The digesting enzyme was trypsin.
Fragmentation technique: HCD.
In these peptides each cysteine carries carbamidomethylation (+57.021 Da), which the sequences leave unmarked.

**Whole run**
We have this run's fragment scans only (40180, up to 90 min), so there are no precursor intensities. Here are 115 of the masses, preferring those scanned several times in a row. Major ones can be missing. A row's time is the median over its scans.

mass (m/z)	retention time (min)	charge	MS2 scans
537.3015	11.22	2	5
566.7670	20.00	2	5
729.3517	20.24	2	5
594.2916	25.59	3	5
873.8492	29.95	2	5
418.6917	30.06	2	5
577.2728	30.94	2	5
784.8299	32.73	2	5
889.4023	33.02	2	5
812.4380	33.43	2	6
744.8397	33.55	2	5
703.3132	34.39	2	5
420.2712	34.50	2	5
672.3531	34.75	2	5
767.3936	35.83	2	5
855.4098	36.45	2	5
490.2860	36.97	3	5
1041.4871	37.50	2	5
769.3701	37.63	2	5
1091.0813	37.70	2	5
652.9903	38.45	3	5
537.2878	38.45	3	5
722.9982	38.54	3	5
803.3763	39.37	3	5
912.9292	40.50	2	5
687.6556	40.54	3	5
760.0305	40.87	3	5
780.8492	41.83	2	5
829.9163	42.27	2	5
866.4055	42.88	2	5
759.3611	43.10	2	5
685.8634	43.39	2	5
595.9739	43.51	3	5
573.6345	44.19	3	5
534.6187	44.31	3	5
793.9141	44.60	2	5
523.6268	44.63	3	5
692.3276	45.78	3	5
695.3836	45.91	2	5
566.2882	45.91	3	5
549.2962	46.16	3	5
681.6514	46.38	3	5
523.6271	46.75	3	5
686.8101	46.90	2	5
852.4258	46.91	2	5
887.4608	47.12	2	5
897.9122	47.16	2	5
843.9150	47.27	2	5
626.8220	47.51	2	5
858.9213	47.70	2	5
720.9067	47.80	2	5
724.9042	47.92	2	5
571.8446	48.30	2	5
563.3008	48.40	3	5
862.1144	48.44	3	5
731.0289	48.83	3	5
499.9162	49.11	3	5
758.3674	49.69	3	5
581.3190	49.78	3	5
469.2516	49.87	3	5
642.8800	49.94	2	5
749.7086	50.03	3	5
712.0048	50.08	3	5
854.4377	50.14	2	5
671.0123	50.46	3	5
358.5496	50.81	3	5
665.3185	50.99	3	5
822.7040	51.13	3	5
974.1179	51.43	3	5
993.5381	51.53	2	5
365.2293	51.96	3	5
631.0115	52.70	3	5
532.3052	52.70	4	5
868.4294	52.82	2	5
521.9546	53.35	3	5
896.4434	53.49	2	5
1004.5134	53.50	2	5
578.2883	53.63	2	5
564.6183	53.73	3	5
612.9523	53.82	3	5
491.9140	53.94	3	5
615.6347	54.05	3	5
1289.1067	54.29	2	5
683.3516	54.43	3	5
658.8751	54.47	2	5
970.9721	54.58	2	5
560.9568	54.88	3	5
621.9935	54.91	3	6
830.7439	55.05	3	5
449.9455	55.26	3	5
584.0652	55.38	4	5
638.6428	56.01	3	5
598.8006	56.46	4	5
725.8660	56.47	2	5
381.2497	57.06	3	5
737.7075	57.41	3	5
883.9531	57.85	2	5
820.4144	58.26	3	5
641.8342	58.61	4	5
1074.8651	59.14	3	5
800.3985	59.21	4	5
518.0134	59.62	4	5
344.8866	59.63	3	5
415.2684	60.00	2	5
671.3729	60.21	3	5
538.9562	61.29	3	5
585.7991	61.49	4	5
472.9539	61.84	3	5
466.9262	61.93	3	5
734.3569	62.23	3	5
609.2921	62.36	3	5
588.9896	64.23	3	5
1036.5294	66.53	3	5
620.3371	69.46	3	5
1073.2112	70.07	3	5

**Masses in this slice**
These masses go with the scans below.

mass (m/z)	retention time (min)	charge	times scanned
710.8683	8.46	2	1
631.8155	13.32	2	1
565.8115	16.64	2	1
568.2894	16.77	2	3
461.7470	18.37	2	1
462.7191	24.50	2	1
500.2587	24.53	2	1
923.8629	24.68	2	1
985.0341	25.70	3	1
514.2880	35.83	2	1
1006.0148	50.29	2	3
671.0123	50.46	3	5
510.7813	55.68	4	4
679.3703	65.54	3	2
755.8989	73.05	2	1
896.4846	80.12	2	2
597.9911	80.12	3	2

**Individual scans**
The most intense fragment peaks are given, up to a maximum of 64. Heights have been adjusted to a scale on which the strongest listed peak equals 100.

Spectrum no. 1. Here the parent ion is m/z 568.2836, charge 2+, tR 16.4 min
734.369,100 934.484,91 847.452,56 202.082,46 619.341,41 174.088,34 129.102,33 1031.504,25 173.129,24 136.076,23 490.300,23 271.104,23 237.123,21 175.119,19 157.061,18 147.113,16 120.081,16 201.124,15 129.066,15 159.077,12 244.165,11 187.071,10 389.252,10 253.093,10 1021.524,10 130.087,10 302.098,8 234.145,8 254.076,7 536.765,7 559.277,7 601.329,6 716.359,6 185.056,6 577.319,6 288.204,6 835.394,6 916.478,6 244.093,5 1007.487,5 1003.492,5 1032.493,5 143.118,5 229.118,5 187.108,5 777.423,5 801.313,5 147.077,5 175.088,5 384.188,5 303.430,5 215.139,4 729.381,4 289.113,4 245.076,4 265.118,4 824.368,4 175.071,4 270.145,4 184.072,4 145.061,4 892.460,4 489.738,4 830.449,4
Shortlist:
1. NSSLDETTIR (99%)
Marked peaks: internal-SS-CO (147.077) | internal-SS-H2O (157.061) | internal-SL-CO (173.129) | a2 (174.088) | internal-SS (175.071) | y1 (175.119) | b2-H2O (184.072) | b2-NH3 (185.056) | internal-SL (201.124) | b2 (202.082) | internal-TI (215.139) | internal-LD (229.118) | internal-DE (245.076) | b3-H2O (271.104) | y2 (288.204) | b3 (289.113) | b4-H2O (384.188) | y3 (389.252) | y4 (490.300) | prec-H2O++ (559.277) | y5-H2O (601.329) | y5 (619.341) | y6-H2O (716.359) | y6 (734.369) | y7 (847.452) | y8-H2O (916.478) | y8 (934.484) | y9 (1021.524)

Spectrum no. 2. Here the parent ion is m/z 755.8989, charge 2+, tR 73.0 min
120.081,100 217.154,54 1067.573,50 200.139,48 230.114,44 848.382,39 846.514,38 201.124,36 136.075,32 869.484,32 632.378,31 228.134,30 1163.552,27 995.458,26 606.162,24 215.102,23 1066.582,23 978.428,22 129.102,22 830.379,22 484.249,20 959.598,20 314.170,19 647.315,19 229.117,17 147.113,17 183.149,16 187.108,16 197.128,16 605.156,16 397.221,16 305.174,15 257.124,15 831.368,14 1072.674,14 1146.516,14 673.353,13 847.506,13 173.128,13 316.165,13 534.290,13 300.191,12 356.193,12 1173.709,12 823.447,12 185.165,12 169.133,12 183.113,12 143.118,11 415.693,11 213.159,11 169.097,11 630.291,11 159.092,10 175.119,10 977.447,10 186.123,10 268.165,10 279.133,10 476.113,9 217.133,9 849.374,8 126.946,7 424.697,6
Shortlist:
1. NIQQYNSFVSLVV (99%)
Marked peaks: F immonium (120.081) | Y immonium (136.075) | a2 (200.139) | y2 (217.154) | b2 (228.134) | internal-VSL (300.191) | b3 (356.193) | b4 (484.249) | b5-NH3 (630.291) | b5 (647.315) | b7-H2O (830.379) | b7-NH3 (831.368) | b7 (848.382) | b8-H2O (977.447) | b8-NH3 (978.428) | b8 (995.458) | b10-H2O (1163.552)

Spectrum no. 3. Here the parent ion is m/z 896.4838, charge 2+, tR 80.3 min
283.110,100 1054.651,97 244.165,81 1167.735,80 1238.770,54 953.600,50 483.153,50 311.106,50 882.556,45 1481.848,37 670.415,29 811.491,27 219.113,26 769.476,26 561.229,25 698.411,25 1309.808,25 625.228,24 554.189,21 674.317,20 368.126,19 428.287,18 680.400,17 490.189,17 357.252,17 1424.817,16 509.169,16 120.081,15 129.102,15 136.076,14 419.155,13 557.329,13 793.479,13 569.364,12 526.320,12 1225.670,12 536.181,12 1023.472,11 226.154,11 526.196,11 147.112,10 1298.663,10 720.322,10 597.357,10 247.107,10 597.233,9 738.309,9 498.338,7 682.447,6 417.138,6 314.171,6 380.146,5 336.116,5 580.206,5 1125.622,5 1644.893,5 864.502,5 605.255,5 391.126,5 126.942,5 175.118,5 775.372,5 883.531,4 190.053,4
Shortlist:
1. M(ox)YGDAALTALVLEALPK (99%)
Marked peaks: y1-H2O (129.102) | Y immonium (136.076) | y1 (147.112) | y2-H2O (226.154) | y2 (244.165) | b2-CH4SO (247.107) | a2 (283.110) | b2 (311.106) | internal-LEA (314.171) | internal-YGD (336.116) | y3 (357.252) | b3 (368.126) | b4-CH4SO (419.155) | y4 (428.287) | b4 (483.153) | b5-CH4SO (490.189) | a5 (526.196) | b5-H2O (536.181) | b5 (554.189) | y5 (557.329) | b6-CH4SO (561.229) | a6 (597.233) | b6 (625.228) | y6 (670.415) | b7-CH4SO (674.317) | b7 (738.309) | y7 (769.476) | y8 (882.556) | y9 (953.600) | b10 (1023.472) | y10 (1054.651) | y11 (1167.735) | y12 (1238.770) | y13 (1309.808) | y14 (1424.817) | y15 (1481.848) | y16 (1644.893)

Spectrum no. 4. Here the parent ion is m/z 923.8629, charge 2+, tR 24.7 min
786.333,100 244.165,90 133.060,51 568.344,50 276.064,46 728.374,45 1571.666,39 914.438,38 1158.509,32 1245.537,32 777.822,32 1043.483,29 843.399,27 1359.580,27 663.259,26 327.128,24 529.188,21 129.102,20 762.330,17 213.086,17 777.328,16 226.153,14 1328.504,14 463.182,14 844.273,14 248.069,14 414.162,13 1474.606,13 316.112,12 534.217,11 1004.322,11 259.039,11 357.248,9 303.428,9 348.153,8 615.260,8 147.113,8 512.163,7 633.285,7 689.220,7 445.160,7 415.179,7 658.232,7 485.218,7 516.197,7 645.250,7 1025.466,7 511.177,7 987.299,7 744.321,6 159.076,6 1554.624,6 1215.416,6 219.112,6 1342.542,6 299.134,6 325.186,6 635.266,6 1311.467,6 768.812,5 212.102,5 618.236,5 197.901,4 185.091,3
Shortlist:
1. DCPDNSDEADCPNLPK (99%)
Marked peaks: y1-H2O (129.102) | y1 (147.113) | internal-PD-CO (185.091) | internal-PN (212.102) | internal-PD (213.086) | y2-H2O (226.153) | y2 (244.165) | a2 (248.069) | b2 (276.064) | internal-DEA (316.112) | internal-PNL (325.186) | internal-PDN (327.128) | y3 (357.248) | internal-PDNS (414.162) | internal-CPNL (485.218) | internal-PDNSD (529.188) | y5 (568.344) | internal-PDNSDE (658.232) | b6 (689.220) | y6 (728.374) | y14-H2O++ (777.328) | y14-NH3++ (777.822) | y14++ (786.333) | y7 (843.399) | y8 (914.438) | b9-NH3 (987.299) | b9 (1004.322) | y9-H2O (1025.466) | y9 (1043.483) | y10 (1158.509) | y11 (1245.537) | y12-NH3 (1342.542) | y12 (1359.580) | y13 (1474.606) | y14-NH3 (1554.624) | y14 (1571.666)

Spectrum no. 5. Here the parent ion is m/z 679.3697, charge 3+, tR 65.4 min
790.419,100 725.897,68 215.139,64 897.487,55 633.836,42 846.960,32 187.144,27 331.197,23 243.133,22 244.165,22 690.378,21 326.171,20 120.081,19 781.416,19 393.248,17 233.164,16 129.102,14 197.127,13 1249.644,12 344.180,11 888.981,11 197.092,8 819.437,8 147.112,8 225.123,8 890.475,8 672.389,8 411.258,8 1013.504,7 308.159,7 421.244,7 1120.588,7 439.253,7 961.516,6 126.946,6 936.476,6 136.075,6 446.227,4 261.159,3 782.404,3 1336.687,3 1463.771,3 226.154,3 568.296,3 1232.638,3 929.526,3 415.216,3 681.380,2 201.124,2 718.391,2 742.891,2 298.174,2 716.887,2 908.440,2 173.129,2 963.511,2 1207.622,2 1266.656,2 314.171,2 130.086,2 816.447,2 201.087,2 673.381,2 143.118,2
Shortlist:
1. ELTIEAIPRPEDLLDSPK (99%)
Marked peaks: y1-H2O (129.102) | y1-NH3 (130.086) | y1 (147.112) | internal-EA (201.087) | a2 (215.139) | b2-H2O (225.123) | y2-H2O (226.154) | b2 (243.133) | y2 (244.165) | y3-NH3 (314.171) | b3-H2O (326.171) | y3 (331.197) | b3 (344.180) | internal-TIEA (415.216) | b4-H2O (439.253) | y4 (446.227) | b5-H2O (568.296) | y11++ (633.836) | y6 (672.389) | y12++ (690.378) | y13-H2O++ (716.887) | y13++ (725.897) | y14-H2O++ (781.416) | y14++ (790.419) | y15++ (846.960) | y16++ (897.487) | y9 (1013.504) | b11-NH3 (1232.638) | y11-NH3 (1249.644) | y11 (1266.656)

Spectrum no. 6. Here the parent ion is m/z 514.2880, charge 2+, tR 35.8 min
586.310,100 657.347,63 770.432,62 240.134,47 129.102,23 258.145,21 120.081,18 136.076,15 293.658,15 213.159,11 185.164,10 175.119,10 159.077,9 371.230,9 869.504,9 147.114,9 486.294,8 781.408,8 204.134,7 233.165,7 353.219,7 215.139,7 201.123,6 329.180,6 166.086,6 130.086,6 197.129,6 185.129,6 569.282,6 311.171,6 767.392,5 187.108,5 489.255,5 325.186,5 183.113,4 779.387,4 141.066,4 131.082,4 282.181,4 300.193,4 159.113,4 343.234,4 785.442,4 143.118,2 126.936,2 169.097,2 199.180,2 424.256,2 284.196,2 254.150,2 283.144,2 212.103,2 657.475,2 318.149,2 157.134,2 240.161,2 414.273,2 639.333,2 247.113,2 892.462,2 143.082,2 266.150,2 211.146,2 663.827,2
Shortlist:
1. ASVLAPWGAR (99%)
Marked peaks: a2 (131.082) | b2-H2O (141.066) | internal-LA-CO (157.134) | b2 (159.077) | internal-SV-CO (159.113) | internal-AP (169.097) | y1 (175.119) | internal-LA (185.129) | internal-VL-CO (185.164) | internal-SV (187.108) | internal-VL (213.159) | b3-H2O (240.134) | b3 (258.145) | internal-LAP (282.181) | internal-VLA (284.196) | y5++ (293.658) | internal-SVL (300.193) | y6++ (329.180) | a4 (343.234) | b4-H2O (353.219) | b4 (371.230) | b5-H2O (424.256) | y4 (489.255) | y5-NH3 (569.282) | y5 (586.310) | y6 (657.347) | y7 (770.432) | y8 (869.504)

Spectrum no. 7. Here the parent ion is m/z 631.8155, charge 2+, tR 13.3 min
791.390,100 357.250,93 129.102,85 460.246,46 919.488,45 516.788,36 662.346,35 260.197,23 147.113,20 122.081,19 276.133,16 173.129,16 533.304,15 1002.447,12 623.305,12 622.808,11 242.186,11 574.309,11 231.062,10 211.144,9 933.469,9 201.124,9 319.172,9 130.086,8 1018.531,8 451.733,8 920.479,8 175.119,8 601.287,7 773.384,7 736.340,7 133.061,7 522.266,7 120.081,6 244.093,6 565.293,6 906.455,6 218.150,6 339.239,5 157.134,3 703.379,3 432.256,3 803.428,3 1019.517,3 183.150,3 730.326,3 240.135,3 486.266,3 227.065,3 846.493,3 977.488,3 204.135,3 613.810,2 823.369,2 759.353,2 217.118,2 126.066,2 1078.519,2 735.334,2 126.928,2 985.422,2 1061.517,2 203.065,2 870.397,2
Shortlist:
1. DDIKEETIGSR (99%)
Marked peaks: y1 (175.119) | a2 (203.065) | b2 (231.062) | internal-IK (242.186) | y3 (319.172) | y4 (432.256) | y8-NH3++ (451.733) | y8++ (460.246) | y9++ (516.788) | y5 (533.304) | y10-H2O++ (565.293) | y10++ (574.309) | b5 (601.287) | prec-H2O++ (622.808) | prec-NH3++ (623.305) | y6 (662.346) | b6 (730.326) | y7-H2O (773.384) | y7 (791.390) | y8 (919.488)

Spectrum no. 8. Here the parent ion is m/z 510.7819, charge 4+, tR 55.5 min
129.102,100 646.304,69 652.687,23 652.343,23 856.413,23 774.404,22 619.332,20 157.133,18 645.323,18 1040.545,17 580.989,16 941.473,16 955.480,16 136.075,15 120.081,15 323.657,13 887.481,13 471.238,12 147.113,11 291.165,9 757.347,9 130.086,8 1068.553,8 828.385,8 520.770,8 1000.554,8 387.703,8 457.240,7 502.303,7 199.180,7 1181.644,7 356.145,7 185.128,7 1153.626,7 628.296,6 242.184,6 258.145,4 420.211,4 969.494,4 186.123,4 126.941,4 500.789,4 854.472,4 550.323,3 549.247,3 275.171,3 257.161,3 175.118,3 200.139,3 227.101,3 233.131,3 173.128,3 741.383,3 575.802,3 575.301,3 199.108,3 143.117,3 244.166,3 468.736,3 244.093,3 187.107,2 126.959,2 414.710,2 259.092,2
Shortlist: not identified

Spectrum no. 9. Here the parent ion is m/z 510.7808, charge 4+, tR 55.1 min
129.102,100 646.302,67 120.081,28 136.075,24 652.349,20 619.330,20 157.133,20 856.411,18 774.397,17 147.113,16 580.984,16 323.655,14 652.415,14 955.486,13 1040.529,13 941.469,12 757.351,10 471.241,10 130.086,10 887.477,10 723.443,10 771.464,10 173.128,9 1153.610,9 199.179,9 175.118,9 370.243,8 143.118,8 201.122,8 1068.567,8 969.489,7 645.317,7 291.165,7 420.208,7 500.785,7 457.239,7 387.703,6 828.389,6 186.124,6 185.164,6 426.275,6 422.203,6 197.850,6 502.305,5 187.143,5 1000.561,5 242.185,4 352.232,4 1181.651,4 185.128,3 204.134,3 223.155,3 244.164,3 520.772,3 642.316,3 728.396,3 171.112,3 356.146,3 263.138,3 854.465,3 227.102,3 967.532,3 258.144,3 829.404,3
Shortlist: unknown

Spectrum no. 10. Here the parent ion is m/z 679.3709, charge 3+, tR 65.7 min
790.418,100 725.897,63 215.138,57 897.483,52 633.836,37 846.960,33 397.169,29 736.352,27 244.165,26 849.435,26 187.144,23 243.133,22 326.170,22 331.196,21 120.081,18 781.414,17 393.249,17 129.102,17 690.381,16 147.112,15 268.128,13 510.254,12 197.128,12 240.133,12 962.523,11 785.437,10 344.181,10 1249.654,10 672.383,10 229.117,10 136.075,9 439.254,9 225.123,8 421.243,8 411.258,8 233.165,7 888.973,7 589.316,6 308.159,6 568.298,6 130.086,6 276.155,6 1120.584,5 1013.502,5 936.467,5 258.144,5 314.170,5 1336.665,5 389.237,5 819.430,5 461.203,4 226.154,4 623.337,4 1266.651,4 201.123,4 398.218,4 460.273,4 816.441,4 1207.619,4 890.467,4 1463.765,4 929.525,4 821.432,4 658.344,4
Same precursor as scan 5 and at about the same time. The peaks in common include scan 5's y2, y3, y11++, y12++, y13++, y14++, y15++ and y16++.
Shortlist:
1. ELTIEAIPRPEDLLDSPK (99%)
Marked peaks: y1-H2O (129.102) | y1-NH3 (130.086) | y1 (147.112) | internal-DL-CO (201.123) | a2 (215.138) | b2-H2O (225.123) | y2-H2O (226.154) | internal-DL (229.117) | b2 (243.133) | y2 (244.165) | y3-NH3 (314.170) | b3-H2O (326.170) | y3 (331.196) | b3 (344.181) | b4-H2O (439.254) | b5-H2O (568.298) | y11++ (633.836) | y12++ (690.381) | y13++ (725.897) | y14-H2O++ (781.414) | y14++ (790.418) | y15++ (846.960) | y16-NH3++ (888.973) | y16++ (897.483)

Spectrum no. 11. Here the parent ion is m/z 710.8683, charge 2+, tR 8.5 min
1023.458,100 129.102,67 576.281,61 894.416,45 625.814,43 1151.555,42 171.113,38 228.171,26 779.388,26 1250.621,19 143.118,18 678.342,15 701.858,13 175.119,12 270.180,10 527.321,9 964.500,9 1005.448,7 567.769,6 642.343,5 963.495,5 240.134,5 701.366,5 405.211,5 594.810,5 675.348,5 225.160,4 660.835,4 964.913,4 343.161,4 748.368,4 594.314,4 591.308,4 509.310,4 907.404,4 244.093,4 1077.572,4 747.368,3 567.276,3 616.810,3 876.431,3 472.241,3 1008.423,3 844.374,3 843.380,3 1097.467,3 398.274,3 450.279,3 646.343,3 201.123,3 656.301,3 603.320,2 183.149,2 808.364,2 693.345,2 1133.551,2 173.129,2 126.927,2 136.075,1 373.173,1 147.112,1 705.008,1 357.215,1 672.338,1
Shortlist:
1. AVVKEDTSSVTER (99%)
Marked peaks: a2 (143.118) | b2 (171.113) | internal-VT-CO (173.129) | y1 (175.119) | internal-VT (201.123) | internal-VK (228.171) | b3 (270.180) | internal-VKE (357.215) | internal-KED (373.173) | b4 (398.274) | y3 (405.211) | internal-VKED (472.241) | b5-H2O (509.310) | b5 (527.321) | y10-H2O++ (567.276) | y10-NH3++ (567.769) | y10++ (576.281) | y5 (591.308) | y11-H2O++ (616.810) | y11++ (625.814) | b6 (642.343) | y12++ (675.348) | y6 (678.342) | prec-H2O++ (701.858) | y7 (779.388) | y8 (894.416) | y9-H2O (1005.448) | y9 (1023.458) | y10-H2O (1133.551) | y10 (1151.555) | y11 (1250.621)

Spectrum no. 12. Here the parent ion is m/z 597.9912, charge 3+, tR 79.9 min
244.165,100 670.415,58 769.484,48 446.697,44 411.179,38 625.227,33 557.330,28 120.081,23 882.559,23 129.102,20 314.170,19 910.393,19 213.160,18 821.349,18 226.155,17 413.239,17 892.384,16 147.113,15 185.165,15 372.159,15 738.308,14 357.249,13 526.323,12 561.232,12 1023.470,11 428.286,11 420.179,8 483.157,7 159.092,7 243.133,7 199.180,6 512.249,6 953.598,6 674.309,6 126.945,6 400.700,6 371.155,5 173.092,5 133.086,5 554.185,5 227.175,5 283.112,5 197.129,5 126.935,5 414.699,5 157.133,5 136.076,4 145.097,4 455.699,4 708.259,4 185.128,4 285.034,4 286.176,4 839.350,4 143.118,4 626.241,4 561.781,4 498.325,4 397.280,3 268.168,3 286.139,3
The same neutral mass as scan 3, in a different charge state and at about the same time. Shared peaks include that scan's y2, y3, y4, y5, y6, y7, y8 and y9.
Shortlist:
1. M(ox)YGDAALTALVLEALPK (99%)
Marked peaks: y1-H2O (129.102) | Y immonium (136.076) | internal-TA-CO (145.097) | y1 (147.113) | internal-AL-CO (157.133) | internal-TA (173.092) | internal-AL (185.128) | internal-LV-CO (185.165) | internal-LV (213.160) | y2-H2O (226.155) | internal-LE (243.133) | y2 (244.165) | a2 (283.112) | internal-ALT (286.176) | internal-LEA (314.170) | y3 (357.249) | internal-ALVL (397.280) | internal-VLEA (413.239) | y4 (428.286) | b4 (483.157) | b5 (554.185) | y5 (557.330) | b6-CH4SO (561.232) | b6 (625.227) | y6 (670.415) | b7-CH4SO (674.309) | b7 (738.308) | y7 (769.484) | b8-H2O (821.349) | b8 (839.350) | y8 (882.559) | b9-H2O (892.384) | b9 (910.393) | y9 (953.598) | b10 (1023.470)

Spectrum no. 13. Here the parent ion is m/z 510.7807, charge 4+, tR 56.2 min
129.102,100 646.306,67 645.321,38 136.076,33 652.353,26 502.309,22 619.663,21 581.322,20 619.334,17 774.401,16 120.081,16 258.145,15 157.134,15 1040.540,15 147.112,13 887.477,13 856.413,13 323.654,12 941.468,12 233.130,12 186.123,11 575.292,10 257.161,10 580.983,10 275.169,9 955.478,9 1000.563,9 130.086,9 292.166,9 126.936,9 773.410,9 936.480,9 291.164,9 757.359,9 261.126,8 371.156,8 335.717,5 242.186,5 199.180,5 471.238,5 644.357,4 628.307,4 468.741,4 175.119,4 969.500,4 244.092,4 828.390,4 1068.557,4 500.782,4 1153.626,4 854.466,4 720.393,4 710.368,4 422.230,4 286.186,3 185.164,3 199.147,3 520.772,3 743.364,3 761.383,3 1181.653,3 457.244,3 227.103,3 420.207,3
Shortlist: no reliable match

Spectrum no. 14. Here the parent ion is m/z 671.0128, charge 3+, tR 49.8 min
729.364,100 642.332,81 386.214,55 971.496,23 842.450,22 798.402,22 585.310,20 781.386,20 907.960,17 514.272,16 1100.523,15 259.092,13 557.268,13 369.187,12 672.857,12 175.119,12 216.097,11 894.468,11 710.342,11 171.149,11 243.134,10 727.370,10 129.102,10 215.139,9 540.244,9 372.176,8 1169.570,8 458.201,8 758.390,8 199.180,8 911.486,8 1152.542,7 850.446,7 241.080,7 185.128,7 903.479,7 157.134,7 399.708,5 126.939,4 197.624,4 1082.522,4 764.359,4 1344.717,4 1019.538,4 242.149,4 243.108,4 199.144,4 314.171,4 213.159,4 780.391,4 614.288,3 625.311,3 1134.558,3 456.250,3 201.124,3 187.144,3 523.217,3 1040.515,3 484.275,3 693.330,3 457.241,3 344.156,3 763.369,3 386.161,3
Shortlist:
1. TNQNVGLAIEELSGAQPNR (99%)
Marked peaks: internal-LA-CO (157.134) | y1 (175.119) | internal-LA (185.128) | internal-LS (201.124) | internal-IE-CO (215.139) | b2 (216.097) | internal-EE-H2O (241.080) | internal-GLA (242.149) | internal-NQ (243.108) | internal-IE (243.134) | internal-EE (259.092) | internal-AIE (314.171) | b3 (344.156) | y3-NH3 (369.187) | internal-IEE (372.176) | y3 (386.214) | b4 (458.201) | y4 (514.272) | b5-NH3 (540.244) | b5 (557.268) | y5 (585.310) | b6 (614.288) | y6-NH3 (625.311) | y6 (642.332) | b7-NH3 (710.342) | b7 (727.370) | y7 (729.364) | b8-H2O (780.391) | b8-NH3 (781.386) | b8 (798.402) | y8 (842.450) | b9-NH3 (894.468) | b9 (911.486) | y9 (971.496) | y10-H2O (1082.522) | y10 (1100.523) | b11-NH3 (1152.542) | b11 (1169.570)

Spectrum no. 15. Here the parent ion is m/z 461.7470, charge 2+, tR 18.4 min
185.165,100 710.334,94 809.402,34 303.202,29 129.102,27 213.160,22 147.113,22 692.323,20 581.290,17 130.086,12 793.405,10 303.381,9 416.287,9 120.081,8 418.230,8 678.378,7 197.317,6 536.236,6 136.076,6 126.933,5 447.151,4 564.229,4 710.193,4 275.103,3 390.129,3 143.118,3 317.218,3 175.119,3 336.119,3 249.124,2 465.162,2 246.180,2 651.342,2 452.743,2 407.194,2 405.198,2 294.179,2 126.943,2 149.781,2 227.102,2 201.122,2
Shortlist:
1. LVEYDGVK (99%)
Marked peaks: y1-H2O (129.102) | y1-NH3 (130.086) | Y immonium (136.076) | y1 (147.113) | a2 (185.165) | b2 (213.160) | y2 (246.180) | y3 (303.202) | internal-YDG (336.119) | y7++ (405.198) | y4 (418.230) | prec-H2O++ (452.743) | internal-EYDG (465.162) | y5 (581.290) | y6-H2O (692.323) | y6 (710.334) | y7 (809.402)

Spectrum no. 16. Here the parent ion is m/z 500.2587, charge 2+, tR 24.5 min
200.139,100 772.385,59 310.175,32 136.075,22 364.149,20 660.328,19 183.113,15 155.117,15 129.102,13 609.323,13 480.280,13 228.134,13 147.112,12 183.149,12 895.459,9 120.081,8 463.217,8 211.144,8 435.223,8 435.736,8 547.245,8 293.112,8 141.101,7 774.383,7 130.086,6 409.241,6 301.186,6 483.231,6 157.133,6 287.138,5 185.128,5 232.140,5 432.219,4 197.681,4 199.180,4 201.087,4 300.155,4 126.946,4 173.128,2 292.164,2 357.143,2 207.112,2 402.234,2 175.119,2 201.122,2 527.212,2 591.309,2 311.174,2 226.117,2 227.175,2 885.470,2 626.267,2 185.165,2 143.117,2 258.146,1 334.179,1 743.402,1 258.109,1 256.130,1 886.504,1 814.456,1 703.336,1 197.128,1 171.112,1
Shortlist:
1. NIYEAVYK (90%)
Marked peaks: y1-H2O (129.102) | y1-NH3 (130.086) | Y immonium (136.075) | internal-AV-CO (143.117) | y1 (147.112) | internal-AV (171.112) | a2 (200.139) | internal-EA (201.087) | b2 (228.134) | y2-H2O (292.164) | internal-YE (293.112) | internal-EAV (300.155) | y2 (310.175) | internal-YEA (364.149) | y3 (409.241) | internal-YEAV (463.217) | y4 (480.280) | y5-H2O (591.309) | y5 (609.323) | y6 (772.385) | y7 (885.470)

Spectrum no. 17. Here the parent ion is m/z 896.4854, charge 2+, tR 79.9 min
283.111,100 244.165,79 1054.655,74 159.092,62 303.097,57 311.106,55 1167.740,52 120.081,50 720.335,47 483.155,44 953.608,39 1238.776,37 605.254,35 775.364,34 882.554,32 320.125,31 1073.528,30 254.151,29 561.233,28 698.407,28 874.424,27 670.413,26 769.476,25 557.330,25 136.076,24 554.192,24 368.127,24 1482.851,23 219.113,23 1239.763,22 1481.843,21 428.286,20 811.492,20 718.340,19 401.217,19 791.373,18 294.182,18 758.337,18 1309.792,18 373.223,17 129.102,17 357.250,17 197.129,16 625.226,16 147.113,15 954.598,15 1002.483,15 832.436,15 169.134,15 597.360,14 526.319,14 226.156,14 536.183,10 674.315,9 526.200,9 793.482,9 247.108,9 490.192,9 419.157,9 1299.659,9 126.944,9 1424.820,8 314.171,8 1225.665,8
Same precursor as scan 3 and at about the same time. Recurring here: scan 3's y8, y9, y10, y11, y12, y13, y14 and y15.
Shortlist:
1. M(ox)YGDAALTALVLEALPK (99%)
Marked peaks: y1-H2O (129.102) | Y immonium (136.076) | y1 (147.113) | y2-H2O (226.156) | y2 (244.165) | b2-CH4SO (247.108) | a2 (283.111) | b2 (311.106) | internal-LEA (314.171) | y3 (357.250) | b3 (368.127) | b4-CH4SO (419.157) | y4 (428.286) | b4 (483.155) | b5-CH4SO (490.192) | a5 (526.200) | b5-H2O (536.183) | b5 (554.192) | y5 (557.330) | b6-CH4SO (561.233) | b6 (625.226) | y6 (670.413) | b7-CH4SO (674.315) | y7 (769.476) | b8-CH4SO (775.364) | y8 (882.554) | y9 (953.608) | y10 (1054.655) | y11 (1167.740) | y12 (1238.776) | y13 (1309.792) | y14 (1424.820) | y15 (1481.843) | y15 13C (1482.851)

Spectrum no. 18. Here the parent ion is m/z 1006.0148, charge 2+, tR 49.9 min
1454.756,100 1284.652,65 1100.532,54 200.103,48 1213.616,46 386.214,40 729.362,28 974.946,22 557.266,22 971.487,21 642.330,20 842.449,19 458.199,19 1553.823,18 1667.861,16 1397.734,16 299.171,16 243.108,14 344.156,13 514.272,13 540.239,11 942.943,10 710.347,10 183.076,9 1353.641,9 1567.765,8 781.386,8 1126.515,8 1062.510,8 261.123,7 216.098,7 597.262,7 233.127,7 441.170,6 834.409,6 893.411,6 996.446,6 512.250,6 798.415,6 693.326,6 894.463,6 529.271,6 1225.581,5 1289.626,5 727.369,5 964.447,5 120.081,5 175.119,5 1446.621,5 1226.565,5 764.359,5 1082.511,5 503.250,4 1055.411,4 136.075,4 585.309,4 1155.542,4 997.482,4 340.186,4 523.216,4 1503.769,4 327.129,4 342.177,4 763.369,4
Same neutral mass as scan 14, at another charge and at about the same time. Shared peaks include scan 14's y3, y4, y5, y6, y7, y8, y9 and y10.
Shortlist:
1. TNQNVGLAIEELSGAQPNR (98%)
Marked peaks: y1 (175.119) | internal-AQ (200.103) | b2 (216.098) | internal-NQ (243.108) | b3-NH3 (327.129) | internal-QNV (342.177) | b3 (344.156) | y3 (386.214) | b4-NH3 (441.170) | b4 (458.199) | y4 (514.272) | a5 (529.271) | b5-NH3 (540.239) | b5 (557.266) | y5 (585.309) | b6-NH3 (597.262) | y6 (642.330) | b7-NH3 (710.347) | b7 (727.369) | y7 (729.362) | b8-NH3 (781.386) | b8 (798.415) | y8 (842.449) | b9-NH3 (894.463) | y9 (971.487) | y10-H2O (1082.511) | y10 (1100.532) | y11 (1213.616) | y12 (1284.652) | y13 (1397.734) | y14 (1454.756) | y15 (1553.823) | y16 (1667.861)

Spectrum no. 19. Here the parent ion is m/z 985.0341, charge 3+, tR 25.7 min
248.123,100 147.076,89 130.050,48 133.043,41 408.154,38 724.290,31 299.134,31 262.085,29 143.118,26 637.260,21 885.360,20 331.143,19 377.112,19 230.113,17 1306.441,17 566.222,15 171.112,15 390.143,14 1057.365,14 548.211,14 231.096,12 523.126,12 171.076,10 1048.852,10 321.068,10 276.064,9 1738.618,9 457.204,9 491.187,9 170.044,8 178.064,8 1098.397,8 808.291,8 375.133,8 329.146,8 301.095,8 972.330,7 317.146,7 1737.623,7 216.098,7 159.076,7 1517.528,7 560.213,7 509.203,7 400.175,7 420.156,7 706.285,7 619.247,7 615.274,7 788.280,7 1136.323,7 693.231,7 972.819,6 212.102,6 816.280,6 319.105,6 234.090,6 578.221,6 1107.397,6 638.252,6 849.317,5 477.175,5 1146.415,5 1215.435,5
Shortlist: unassigned

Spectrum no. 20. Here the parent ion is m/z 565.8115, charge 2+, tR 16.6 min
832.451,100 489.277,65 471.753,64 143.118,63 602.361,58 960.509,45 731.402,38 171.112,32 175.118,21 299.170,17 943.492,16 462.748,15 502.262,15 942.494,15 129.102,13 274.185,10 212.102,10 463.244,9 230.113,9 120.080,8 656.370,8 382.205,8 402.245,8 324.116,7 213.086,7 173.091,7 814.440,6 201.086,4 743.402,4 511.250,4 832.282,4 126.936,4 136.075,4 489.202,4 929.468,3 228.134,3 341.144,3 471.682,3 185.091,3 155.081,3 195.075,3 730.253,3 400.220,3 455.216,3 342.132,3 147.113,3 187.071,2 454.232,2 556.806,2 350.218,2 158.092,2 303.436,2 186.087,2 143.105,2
Shortlist:
1. AVQTEISQVR (99%)
Marked peaks: a2 (143.118) | y1-NH3 (158.092) | b2 (171.112) | y1 (175.118) | internal-QT-H2O (212.102) | internal-VQ (228.134) | internal-QT (230.113) | y2 (274.185) | b3 (299.170) | b4-H2O (382.205) | b4 (400.220) | y3 (402.245) | y8-H2O++ (471.753) | y4 (489.277) | b5-H2O (511.250) | prec-H2O++ (556.806) | y5 (602.361) | y6 (731.402) | y7-H2O (814.440) | y7 (832.451) | y8-H2O (942.494) | y8-H2O 13C (943.492) | y8 (960.509)

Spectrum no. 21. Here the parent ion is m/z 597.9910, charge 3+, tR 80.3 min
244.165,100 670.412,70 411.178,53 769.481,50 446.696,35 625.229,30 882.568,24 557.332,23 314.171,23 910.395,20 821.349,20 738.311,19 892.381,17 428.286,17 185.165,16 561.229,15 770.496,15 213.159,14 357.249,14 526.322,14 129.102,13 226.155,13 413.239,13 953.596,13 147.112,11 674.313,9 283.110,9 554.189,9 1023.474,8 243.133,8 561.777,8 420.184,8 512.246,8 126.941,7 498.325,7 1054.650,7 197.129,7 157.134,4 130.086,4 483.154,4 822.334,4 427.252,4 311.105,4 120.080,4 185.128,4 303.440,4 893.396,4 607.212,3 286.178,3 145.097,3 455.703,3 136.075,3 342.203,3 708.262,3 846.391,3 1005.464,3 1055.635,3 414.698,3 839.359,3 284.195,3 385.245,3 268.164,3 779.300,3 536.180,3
Same precursor as scan 12 and at about the same time. The peaks in common include that scan's y2, y3, y4, y5, y6, y7, y8 and y9.
Shortlist:
1. M(ox)YGDAALTALVLEALPK (99%)
Marked peaks: y1-H2O (129.102) | y1-NH3 (130.086) | Y immonium (136.075) | y1 (147.112) | internal-AL-CO (157.134) | internal-AL (185.128) | internal-LV-CO (185.165) | internal-LV (213.159) | y2-H2O (226.155) | internal-LE (243.133) | y2 (244.165) | internal-ALT-H2O (268.164) | a2 (283.110) | internal-ALV (284.195) | internal-ALT (286.178) | b2 (311.105) | internal-LEA (314.171) | internal-VLE (342.203) | y3 (357.249) | y7++ (385.245) | internal-VLEA (413.239) | internal-LEAL (427.252) | y4 (428.286) | b4 (483.154) | b5-H2O (536.180) | b5 (554.189) | y5 (557.332) | b6-CH4SO (561.229) | b6-H2O (607.212) | b6 (625.229) | y6 (670.412) | b7-CH4SO (674.313) | b7 (738.311) | y7 (769.481) | b8-H2O (821.349) | b8 (839.359) | y8 (882.568) | b9-H2O (892.381) | b9 (910.395) | y9 (953.596) | b10-H2O (1005.464) | b10 (1023.474) | y10 (1054.650)

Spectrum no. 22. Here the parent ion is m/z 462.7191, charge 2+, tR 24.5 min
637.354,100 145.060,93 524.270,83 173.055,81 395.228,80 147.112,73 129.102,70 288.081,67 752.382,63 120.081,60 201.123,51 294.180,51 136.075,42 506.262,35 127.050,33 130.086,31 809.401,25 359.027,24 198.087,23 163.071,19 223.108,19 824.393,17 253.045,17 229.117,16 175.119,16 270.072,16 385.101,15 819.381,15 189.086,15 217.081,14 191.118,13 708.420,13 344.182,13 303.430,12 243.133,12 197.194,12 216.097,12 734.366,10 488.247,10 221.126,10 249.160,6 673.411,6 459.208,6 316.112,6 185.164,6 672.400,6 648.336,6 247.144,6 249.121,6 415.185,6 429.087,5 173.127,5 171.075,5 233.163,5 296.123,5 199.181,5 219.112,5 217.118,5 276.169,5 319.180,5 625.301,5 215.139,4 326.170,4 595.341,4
Shortlist:
1. DGDLETFK (99%)
Marked peaks: F immonium (120.081) | y1-H2O (129.102) | y1-NH3 (130.086) | a2 (145.060) | y1 (147.112) | b2 (173.055) | internal-DL-CO (201.123) | internal-LE-CO (215.139) | internal-TF-CO (221.126) | internal-DL (229.117) | internal-LE (243.133) | internal-TF (249.121) | b3-H2O (270.072) | y2-H2O (276.169) | b3 (288.081) | y2 (294.180) | y5++ (319.180) | internal-LET-H2O (326.170) | internal-LET (344.182) | y3 (395.228) | internal-DLET (459.208) | y4-H2O (506.262) | y4 (524.270) | y5 (637.354) | y6-H2O (734.366) | y6 (752.382) | y7 (809.401)

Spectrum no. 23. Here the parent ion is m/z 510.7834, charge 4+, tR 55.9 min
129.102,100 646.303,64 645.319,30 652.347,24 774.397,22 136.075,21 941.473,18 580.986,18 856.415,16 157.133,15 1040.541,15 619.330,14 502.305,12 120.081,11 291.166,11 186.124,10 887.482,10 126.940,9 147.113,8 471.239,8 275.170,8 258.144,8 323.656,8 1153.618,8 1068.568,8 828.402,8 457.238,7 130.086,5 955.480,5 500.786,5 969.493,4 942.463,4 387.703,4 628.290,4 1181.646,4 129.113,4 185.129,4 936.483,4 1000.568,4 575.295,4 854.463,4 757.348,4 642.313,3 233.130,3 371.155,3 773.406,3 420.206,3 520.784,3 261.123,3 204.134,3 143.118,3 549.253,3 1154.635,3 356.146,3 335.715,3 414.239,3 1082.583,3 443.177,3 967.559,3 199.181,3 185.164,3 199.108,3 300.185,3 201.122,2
Shortlist: no confident match

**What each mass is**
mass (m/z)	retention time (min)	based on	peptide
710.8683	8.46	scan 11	AVVKEDTSSVTER
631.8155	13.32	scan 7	DDIKEETIGSR
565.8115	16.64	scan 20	AVQTEISQVR
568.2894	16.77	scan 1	NSSLDETTIR
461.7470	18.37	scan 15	LVEYDGVK
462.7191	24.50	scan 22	DGDLETFK
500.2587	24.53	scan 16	NIYEAVYK
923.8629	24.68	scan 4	DCPDNSDEADCPNLPK
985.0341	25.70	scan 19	not assigned
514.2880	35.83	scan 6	ASVLAPWGAR
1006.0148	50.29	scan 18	TNQNVGLAIEELSGAQPNR
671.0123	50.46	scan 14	TNQNVGLAIEELSGAQPNR
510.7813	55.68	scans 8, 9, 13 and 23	not assigned
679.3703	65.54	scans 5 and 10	ELTIEAIPRPEDLLDSPK
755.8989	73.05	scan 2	NIQQYNSFVSLVV
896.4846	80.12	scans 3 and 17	M(ox)YGDAALTALVLEALPK
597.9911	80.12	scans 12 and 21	M(ox)YGDAALTALVLEALPK